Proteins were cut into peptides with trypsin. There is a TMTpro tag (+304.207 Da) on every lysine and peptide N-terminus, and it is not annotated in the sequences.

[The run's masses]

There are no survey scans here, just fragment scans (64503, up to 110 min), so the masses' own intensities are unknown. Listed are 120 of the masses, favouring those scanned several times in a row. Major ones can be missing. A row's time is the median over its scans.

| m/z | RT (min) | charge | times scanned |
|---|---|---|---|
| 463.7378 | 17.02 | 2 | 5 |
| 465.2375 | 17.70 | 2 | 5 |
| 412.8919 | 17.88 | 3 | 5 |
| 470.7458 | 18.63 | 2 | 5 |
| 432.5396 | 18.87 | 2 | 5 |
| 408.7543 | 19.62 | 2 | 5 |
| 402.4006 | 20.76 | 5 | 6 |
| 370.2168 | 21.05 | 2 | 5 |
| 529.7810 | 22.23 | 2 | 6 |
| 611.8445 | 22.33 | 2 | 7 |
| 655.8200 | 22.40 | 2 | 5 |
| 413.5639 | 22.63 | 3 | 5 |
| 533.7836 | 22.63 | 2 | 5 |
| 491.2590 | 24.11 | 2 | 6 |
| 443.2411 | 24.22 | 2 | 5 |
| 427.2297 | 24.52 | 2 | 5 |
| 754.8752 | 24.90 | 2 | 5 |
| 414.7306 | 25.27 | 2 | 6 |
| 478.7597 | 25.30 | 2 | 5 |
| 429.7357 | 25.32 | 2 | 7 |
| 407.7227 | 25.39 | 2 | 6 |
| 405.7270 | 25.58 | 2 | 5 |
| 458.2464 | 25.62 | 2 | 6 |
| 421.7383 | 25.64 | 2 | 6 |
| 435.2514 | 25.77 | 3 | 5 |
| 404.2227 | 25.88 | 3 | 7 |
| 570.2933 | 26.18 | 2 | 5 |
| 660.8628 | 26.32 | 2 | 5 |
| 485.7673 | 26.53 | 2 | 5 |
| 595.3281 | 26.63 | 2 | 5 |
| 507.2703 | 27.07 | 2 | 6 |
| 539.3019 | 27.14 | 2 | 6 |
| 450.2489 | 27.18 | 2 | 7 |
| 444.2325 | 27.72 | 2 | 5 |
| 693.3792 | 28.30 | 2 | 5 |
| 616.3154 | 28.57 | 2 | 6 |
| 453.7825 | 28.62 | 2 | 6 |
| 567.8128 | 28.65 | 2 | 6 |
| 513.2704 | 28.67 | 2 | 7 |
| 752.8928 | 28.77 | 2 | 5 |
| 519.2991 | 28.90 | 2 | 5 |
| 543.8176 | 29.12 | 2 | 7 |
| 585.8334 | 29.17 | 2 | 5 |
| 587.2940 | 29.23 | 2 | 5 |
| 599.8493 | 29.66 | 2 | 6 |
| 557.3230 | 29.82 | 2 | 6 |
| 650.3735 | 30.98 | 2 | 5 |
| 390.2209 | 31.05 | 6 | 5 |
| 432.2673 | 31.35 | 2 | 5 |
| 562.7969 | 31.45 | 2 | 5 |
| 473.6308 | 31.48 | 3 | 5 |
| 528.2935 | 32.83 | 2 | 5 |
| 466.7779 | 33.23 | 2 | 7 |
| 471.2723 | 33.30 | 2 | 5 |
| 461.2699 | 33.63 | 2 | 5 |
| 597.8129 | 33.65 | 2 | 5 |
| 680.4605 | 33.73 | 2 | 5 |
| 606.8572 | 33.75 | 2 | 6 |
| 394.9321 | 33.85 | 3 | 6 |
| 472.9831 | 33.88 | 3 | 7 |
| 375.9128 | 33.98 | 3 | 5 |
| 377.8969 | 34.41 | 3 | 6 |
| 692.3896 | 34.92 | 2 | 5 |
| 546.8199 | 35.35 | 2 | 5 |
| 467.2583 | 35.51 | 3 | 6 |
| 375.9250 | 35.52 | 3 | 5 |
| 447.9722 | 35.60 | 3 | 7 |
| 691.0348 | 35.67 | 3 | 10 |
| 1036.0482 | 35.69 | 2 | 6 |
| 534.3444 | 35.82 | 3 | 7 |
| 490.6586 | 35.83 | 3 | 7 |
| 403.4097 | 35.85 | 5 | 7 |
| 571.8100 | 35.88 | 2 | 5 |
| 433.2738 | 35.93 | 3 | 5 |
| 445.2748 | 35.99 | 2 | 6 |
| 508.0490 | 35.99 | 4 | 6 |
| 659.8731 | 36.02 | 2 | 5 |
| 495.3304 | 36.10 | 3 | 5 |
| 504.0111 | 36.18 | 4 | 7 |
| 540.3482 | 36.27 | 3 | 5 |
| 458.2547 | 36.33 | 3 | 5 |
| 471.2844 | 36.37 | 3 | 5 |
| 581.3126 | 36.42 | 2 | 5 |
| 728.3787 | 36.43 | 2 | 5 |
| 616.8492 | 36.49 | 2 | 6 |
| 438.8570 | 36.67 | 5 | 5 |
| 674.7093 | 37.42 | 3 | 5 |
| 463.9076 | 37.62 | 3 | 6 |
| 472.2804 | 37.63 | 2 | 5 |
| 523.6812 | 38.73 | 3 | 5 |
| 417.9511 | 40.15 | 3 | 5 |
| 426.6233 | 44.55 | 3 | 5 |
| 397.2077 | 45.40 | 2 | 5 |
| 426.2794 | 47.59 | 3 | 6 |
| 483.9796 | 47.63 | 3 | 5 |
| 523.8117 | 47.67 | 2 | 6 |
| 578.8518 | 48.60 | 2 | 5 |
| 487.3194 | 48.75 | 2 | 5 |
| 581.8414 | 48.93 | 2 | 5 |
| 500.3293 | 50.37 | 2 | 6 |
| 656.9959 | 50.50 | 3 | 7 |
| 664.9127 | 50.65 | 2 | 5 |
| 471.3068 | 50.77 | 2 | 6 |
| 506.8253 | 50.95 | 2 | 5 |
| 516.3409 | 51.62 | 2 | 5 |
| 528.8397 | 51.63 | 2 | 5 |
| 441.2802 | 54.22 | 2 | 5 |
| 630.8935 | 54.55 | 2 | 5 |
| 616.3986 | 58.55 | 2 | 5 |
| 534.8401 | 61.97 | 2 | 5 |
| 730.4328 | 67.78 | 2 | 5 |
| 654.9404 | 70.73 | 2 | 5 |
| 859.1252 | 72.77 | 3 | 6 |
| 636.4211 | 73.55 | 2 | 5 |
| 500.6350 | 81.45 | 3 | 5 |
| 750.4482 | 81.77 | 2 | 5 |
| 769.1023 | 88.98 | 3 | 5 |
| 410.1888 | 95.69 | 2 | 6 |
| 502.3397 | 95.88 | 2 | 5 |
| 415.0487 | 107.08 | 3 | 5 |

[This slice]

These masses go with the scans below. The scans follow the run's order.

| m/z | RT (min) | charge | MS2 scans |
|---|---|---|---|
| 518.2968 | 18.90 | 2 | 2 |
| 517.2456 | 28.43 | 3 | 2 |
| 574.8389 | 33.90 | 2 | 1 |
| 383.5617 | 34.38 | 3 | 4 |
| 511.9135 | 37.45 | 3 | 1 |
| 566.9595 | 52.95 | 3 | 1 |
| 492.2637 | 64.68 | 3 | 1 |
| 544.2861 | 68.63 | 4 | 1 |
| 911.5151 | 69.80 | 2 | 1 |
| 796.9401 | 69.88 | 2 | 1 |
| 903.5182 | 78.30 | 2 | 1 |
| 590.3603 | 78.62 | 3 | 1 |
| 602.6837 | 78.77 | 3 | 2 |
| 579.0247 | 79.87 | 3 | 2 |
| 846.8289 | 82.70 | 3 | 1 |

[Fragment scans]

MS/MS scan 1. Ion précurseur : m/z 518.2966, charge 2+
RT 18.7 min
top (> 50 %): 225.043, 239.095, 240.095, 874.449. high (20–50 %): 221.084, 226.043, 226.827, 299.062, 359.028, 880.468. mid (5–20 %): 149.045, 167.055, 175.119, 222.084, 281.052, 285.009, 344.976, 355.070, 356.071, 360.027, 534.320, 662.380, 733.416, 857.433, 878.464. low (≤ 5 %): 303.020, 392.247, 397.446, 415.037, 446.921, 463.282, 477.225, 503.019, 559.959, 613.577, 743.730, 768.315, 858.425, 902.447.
Candidates, best first:
- SAAQAQR (confidence 0.90)
Explained peaks: 175.119 = y1, 392.247 = b1, 463.282 = b2, 534.320 = b3, 662.380 = b4, 733.416 = b5

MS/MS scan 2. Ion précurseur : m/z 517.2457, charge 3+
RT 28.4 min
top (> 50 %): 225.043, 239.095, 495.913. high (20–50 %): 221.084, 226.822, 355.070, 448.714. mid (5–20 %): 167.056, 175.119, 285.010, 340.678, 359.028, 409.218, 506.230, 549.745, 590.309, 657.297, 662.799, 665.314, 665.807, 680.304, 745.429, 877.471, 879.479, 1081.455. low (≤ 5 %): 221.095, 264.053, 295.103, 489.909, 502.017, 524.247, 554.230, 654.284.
Candidates, best first:
- M[+15.9949]SDSERDSFR (confidence 0.99)
Explained peaks: 175.119 = y1, 340.678 = y5^2, 409.218 = y3, 448.714 = y7^2, 495.913 = parent-64^3, 506.230 = y8^2, 524.247 = y4, 549.745 = y9^2, 590.309 = b3-64, 1081.455 = y9-17

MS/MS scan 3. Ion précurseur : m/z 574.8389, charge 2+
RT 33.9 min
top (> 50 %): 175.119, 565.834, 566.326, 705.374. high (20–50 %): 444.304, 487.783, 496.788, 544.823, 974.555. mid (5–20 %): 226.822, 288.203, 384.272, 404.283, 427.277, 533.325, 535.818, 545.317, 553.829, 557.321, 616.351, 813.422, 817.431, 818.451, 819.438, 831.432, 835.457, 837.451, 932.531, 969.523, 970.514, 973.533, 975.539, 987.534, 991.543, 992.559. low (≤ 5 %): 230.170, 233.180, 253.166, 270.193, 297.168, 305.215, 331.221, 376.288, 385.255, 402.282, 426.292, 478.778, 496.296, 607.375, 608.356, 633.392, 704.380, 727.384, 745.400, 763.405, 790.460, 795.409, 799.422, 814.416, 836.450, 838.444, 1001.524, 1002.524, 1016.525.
Candidates, best first:
- VEGDLRR (confidence 0.85)
Explained peaks: 175.119 = y1, 270.193 = internal LR, 305.215 = tag ion, 331.221 = y2, 376.288 = a1, 404.283 = b1, 426.292 = y3-18, 427.277 = y3-17, 444.304 = y3, 478.778 = b6-18^2, 487.783 = b6^2, 533.325 = b2, 565.834 = parent-18^2, 566.326 = parent-17^2, 616.351 = y5, 705.374 = b4, 727.384 = y6-18, 745.400 = y6, 790.460 = a5, 818.451 = b5, 974.555 = b6

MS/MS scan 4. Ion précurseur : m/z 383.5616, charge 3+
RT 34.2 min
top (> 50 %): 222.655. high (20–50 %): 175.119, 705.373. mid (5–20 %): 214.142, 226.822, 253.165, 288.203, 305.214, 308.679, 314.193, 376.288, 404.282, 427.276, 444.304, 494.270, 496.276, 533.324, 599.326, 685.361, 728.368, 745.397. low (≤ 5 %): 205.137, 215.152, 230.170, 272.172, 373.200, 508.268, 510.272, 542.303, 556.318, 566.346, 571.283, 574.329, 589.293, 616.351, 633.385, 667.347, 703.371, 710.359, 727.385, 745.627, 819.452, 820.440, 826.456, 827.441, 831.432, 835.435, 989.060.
The same neutral mass as scan 3, at another charge and at about the same time. Recurring here: scan 3's b1, b2, b4, y1, y3, y5 and y6.
Candidates, best first:
- VEGDLRR (confidence 0.95)
Explained peaks: 175.119 = y1, 214.142 = y3-17^2, 222.655 = y3^2, 305.214 = tag ion, 308.679 = y5^2, 314.193 = y2-17, 373.200 = y6^2, 376.288 = a1, 404.282 = b1, 427.276 = y3-17, 444.304 = y3, 533.324 = b2, 542.303 = y4-17, 599.326 = y5-17, 616.351 = y5, 705.373 = b4, 727.385 = y6-18, 728.368 = y6-17, 745.397 = y6

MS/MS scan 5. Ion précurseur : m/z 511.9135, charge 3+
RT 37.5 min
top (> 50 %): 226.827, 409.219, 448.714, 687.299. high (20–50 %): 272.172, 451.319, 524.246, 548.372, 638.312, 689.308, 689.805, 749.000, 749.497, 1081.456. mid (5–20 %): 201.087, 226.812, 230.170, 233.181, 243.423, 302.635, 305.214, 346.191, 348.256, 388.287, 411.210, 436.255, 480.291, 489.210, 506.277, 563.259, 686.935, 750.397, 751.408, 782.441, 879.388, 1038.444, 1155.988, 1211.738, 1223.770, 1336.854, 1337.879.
Relative to scan 2, this peptide measures about 16.00 Da lighter. The peaks in common include that scan's y3, y4 and y7^2.
Candidates, best first:
- MSDSERDSFR (confidence 0.90)
Explained peaks: 305.214 = tag ion, 409.219 = y3, 436.255 = b1, 448.714 = y7^2, 524.246 = y4, 563.259 = b7^2, 638.312 = b3, 879.388 = y7-17, 1081.456 = y9-17

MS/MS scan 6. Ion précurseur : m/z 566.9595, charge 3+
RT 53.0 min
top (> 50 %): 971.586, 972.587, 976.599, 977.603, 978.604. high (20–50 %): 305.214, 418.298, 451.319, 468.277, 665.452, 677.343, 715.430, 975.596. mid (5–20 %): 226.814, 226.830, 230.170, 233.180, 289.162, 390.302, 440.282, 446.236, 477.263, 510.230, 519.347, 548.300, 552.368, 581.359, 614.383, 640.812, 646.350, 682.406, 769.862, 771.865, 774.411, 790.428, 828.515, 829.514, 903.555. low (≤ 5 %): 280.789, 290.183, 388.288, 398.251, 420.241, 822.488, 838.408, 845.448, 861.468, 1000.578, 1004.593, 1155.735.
Candidates, best first:
- GDAELAQSISM[+15.9949]TR (confidence 0.90)
Explained peaks: 305.214 = tag ion, 446.236 = y4-64, 477.263 = b2, 510.230 = y4, 548.300 = b3, 646.350 = y6-64, 677.343 = b4, 774.411 = y7-64, 790.428 = b5, 838.408 = y7, 845.448 = y8-64, 861.468 = b6

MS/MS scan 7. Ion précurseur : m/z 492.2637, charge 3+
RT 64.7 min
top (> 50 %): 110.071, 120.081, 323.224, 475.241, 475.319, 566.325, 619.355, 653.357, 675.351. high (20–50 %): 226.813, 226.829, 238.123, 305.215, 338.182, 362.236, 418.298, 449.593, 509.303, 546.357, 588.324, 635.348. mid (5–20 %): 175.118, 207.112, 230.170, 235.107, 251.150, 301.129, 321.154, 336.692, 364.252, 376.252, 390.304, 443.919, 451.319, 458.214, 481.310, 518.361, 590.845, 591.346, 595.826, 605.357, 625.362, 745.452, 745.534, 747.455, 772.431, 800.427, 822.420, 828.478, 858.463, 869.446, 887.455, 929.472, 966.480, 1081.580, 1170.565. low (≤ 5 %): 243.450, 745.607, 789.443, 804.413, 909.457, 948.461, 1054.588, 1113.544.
Candidates, best first:
- GFGSFSLHYR (confidence 0.99)
Explained peaks: 110.071 = H immonium, 120.081 = F immonium, 175.118 = y1, 207.112 = internal SF-28, 235.107 = internal SF, 238.123 = y3^2, 251.150 = internal LH, 301.129 = internal HY, 305.215 = tag ion, 321.154 = y2-17, 338.182 = y2, 362.236 = b1, 458.214 = y3-17, 475.241 = y3, 481.310 = a2, 509.303 = b2, 566.325 = b3, 588.324 = y4, 625.362 = a4, 635.348 = b4-18, 653.357 = b4, 675.351 = y5, 772.431 = a5, 800.427 = b5, 804.413 = y6-18, 822.420 = y6, 869.446 = b6-18, 887.455 = b6, 909.457 = y7, 948.461 = y8-18, 966.480 = y8, 1113.544 = y9

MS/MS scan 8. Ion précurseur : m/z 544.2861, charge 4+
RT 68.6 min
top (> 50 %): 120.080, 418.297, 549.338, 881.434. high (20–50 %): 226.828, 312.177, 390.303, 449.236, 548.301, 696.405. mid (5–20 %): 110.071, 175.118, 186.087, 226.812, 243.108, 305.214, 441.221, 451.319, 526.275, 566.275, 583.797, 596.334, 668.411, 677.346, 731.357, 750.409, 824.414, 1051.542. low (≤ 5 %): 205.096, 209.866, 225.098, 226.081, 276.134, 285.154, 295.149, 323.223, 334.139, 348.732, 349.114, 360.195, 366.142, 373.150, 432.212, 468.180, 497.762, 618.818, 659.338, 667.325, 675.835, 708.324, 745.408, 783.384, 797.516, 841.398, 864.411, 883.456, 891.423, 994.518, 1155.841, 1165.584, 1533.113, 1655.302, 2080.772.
Candidates, best first:
- IMFQNANGLGFEVHHR (confidence 0.99)
Explained peaks: 110.071 = H immonium, 120.080 = F immonium, 175.118 = y1, 186.087 = internal NA, 205.096 = internal GF, 243.108 = internal QN, 276.134 = internal FQ, 285.154 = internal NGL, 295.149 = y2-17, 305.214 = tag ion, 312.177 = y2, 334.139 = internal GFE, 390.303 = a1, 418.297 = b1, 432.212 = y3-17, 441.221 = y7^2, 449.236 = y3, 497.762 = y8^2, 526.275 = y9^2, 548.301 = y4, 549.338 = b2, 618.818 = y11^2, 659.338 = y5-18, 667.325 = y12-17^2, 668.411 = a3, 675.835 = y12^2, 677.346 = y5, 696.405 = b3, 731.357 = y13-17^2, 824.414 = y6, 864.411 = y7-17, 881.434 = y7, 994.518 = y8, 1051.542 = y9, 1165.584 = y10

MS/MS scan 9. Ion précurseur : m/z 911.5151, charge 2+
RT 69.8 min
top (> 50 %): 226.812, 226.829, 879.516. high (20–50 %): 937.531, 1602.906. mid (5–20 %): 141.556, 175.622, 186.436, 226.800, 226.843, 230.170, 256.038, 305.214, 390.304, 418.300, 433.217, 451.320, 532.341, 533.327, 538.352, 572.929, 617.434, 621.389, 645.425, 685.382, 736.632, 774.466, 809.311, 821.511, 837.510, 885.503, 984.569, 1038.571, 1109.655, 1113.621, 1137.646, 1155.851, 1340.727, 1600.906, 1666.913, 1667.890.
Candidates, best first:
- LNLEYTVM[+15.9949]SK (confidence 0.99)
Explained peaks: 305.214 = tag ion, 390.304 = a1, 418.300 = b1, 451.320 = y1, 532.341 = b2, 538.352 = y2, 617.434 = a3, 621.389 = y3-64, 645.425 = b3, 685.382 = y3, 774.466 = b4, 879.516 = parent-64^2, 885.503 = y5, 937.531 = b5, 984.569 = y6-64, 1038.571 = b6, 1109.655 = a7, 1137.646 = b7

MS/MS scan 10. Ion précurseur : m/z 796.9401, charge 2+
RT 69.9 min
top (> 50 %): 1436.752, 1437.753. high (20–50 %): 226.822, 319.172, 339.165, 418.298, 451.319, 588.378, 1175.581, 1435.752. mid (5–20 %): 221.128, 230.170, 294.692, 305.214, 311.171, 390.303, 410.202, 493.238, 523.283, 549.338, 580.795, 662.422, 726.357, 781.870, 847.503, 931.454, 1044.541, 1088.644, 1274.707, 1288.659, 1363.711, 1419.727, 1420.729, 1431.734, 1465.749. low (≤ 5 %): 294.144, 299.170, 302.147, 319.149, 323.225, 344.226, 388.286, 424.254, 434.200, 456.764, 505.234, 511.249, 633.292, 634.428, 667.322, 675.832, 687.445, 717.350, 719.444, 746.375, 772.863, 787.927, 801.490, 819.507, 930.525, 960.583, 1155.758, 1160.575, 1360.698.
Candidates, best first:
- LMLGQLQADSGR (confidence 0.99)
Explained peaks: 299.170 = internal LGQ, 302.147 = y3-17, 305.214 = tag ion, 319.172 = y3, 390.303 = a1, 418.298 = b1, 434.200 = y4, 505.234 = y5, 549.338 = b2, 633.292 = y6, 634.428 = a3, 662.422 = b3, 719.444 = b4, 746.375 = y7, 787.927 = parent-18^2, 819.507 = a5, 847.503 = b5, 931.454 = y9, 960.583 = b6, 1044.541 = y10, 1088.644 = b7, 1175.581 = y11, 1274.707 = b9

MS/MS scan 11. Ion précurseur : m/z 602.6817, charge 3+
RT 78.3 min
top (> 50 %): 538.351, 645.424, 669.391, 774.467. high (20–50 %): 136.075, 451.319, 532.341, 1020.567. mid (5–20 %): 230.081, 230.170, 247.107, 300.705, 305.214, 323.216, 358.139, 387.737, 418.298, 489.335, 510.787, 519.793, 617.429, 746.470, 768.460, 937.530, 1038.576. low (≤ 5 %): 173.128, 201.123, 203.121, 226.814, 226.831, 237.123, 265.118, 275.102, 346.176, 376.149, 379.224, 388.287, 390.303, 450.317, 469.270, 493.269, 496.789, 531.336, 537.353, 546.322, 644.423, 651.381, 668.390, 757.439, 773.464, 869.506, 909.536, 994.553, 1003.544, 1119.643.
Relative to scan 9, the neutral mass is about 15.99 Da lighter. Recurring here: scan 9's b1, b2, b3, b4, b5, b6, y1 and y2. Shifted by that mass: scan 9's y3 to 669.391, y5 to 869.506.
Candidates, best first:
- LNLEYTVMSK (confidence 0.99)
Explained peaks: 136.075 = Y immonium, 173.128 = internal TV-28, 201.123 = internal TV, 237.123 = internal YT-28, 247.107 = internal YT-18, 265.118 = internal YT, 305.214 = tag ion, 390.303 = a1, 418.298 = b1, 451.319 = y1, 532.341 = b2, 538.351 = y2, 617.429 = a3, 645.424 = b3, 651.381 = y3-18, 669.391 = y3, 746.470 = a4, 757.439 = b4-17, 768.460 = y4, 774.467 = b4, 869.506 = y5, 909.536 = a5, 937.530 = b5, 1020.567 = b6-18, 1038.576 = b6, 1119.643 = b7-18

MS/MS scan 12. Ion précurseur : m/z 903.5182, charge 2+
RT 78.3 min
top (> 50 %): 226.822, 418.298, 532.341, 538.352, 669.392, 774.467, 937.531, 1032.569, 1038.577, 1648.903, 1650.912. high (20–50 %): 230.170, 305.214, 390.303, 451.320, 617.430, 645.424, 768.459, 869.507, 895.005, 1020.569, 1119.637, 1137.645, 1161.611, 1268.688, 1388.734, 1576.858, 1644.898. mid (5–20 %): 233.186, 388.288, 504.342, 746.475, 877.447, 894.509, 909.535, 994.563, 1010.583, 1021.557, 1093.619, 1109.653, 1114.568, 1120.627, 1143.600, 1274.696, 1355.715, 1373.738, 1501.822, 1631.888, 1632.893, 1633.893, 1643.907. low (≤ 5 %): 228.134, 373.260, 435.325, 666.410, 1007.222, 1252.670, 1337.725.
The same neutral mass as scan 11, in a different charge state and at about the same time. The peaks in common include that scan's b4, b5, b6, y1, y2, y3, y4 and y5.
Candidates, best first:
- LNLEYTVMSK (confidence 0.99)
Explained peaks: 228.134 = internal NL, 305.214 = tag ion, 390.303 = a1, 418.298 = b1, 451.320 = y1, 504.342 = a2, 532.341 = b2, 538.352 = y2, 617.430 = a3, 645.424 = b3, 669.392 = y3, 746.475 = a4, 768.459 = y4, 774.467 = b4, 869.507 = y5, 894.509 = parent-18^2, 895.005 = parent-17^2, 909.535 = a5, 937.531 = b5, 1010.583 = a6, 1020.569 = b6-18, 1021.557 = b6-17, 1032.569 = y6, 1038.577 = b6, 1109.653 = a7, 1119.637 = b7-18, 1120.627 = b7-17, 1137.645 = b7, 1143.600 = y7-18, 1161.611 = y7, 1268.688 = b8, 1274.696 = y8, 1355.715 = b9, 1388.734 = y9

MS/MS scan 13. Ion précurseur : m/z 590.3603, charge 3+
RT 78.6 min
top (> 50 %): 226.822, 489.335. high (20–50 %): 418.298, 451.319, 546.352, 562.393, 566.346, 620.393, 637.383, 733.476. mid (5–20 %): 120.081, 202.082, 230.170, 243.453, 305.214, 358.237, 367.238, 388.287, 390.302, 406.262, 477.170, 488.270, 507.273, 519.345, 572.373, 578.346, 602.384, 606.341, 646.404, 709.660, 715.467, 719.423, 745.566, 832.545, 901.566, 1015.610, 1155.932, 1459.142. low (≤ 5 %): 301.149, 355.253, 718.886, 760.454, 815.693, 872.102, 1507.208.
Candidates, best first:
- LTTLVSNVADK (confidence 0.99)
Explained peaks: 202.082 = internal SN, 301.149 = internal VSN, 305.214 = tag ion, 390.302 = a1, 418.298 = b1, 451.319 = y1, 519.345 = b2, 566.346 = y2, 602.384 = b3-18, 620.393 = b3, 637.383 = y3, 715.467 = b4-18, 719.423 = y4-17, 733.476 = b4, 832.545 = b5, 901.566 = b6-18, 1015.610 = b7-18

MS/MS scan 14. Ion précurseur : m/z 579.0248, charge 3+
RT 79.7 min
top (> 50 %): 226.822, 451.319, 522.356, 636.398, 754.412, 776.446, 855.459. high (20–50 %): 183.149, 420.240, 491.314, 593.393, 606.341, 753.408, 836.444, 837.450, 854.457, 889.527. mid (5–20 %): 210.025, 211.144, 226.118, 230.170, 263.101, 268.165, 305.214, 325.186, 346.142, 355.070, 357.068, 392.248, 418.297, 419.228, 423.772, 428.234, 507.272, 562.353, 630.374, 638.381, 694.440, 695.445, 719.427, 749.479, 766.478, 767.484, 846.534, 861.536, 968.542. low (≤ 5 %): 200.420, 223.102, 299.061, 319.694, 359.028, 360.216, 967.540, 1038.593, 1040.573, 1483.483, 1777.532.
Candidates, best first:
- N[+0.9840]SVLGLPLGGAK (confidence 0.99)
Explained peaks: 183.149 = internal LP-28, 211.144 = internal LP, 268.165 = internal GLP, 305.214 = tag ion, 325.186 = internal PLGG, 392.248 = a1, 420.240 = b1, 423.772 = y6^2, 451.319 = y1, 507.272 = b2, 522.356 = y2, 562.353 = y3-17, 606.341 = b3, 636.398 = y4, 719.427 = b4, 749.479 = y5, 776.446 = b5, 846.534 = y6, 861.536 = a6, 889.527 = b6

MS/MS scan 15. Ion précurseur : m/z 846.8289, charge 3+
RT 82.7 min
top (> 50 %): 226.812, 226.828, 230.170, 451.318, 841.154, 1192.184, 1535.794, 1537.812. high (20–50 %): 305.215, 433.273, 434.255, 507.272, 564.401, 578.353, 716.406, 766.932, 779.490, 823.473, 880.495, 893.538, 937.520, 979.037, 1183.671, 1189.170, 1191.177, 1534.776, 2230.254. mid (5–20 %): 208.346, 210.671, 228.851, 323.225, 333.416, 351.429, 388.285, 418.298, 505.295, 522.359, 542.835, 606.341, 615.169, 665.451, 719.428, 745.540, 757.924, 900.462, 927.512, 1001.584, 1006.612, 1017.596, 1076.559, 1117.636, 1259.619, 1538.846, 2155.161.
Candidates, best first:
- EAFKAFETLNNTIK (confidence 0.99)
Explained peaks: 305.215 = tag ion, 434.255 = b1, 451.318 = y1, 505.295 = b2, 542.835 = b4^2, 564.401 = y2, 578.353 = b5^2, 665.451 = y3, 716.406 = b7^2, 757.924 = b8-18^2, 766.932 = b8^2, 779.490 = y4, 823.473 = b9^2, 841.154 = parent-17^3, 880.495 = b10^2, 893.538 = y5, 937.520 = b11^2, 979.037 = b12-18^2, 1006.612 = y6, 1017.596 = y12^2

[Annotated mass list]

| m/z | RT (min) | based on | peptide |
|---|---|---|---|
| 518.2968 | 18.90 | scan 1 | SAAQAQR |
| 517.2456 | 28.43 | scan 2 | M[+15.9949]SDSERDSFR |
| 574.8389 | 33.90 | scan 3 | VEGDLRR |
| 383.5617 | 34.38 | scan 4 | VEGDLRR |
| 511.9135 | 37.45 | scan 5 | MSDSERDSFR |
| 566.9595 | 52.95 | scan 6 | GDAELAQSISM[+15.9949]TR |
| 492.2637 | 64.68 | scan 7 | GFGSFSLHYR |
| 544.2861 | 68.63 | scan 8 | IMFQNANGLGFEVHHR |
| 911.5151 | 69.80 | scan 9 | LNLEYTVM[+15.9949]SK |
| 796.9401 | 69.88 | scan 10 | LMLGQLQADSGR |
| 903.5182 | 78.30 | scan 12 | LNLEYTVMSK |
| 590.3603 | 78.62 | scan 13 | LTTLVSNVADK |
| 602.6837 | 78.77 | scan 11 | LNLEYTVMSK |
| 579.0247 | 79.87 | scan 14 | N[+0.9840]SVLGLPLGGAK |
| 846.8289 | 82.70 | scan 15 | EAFKAFETLNNTIK |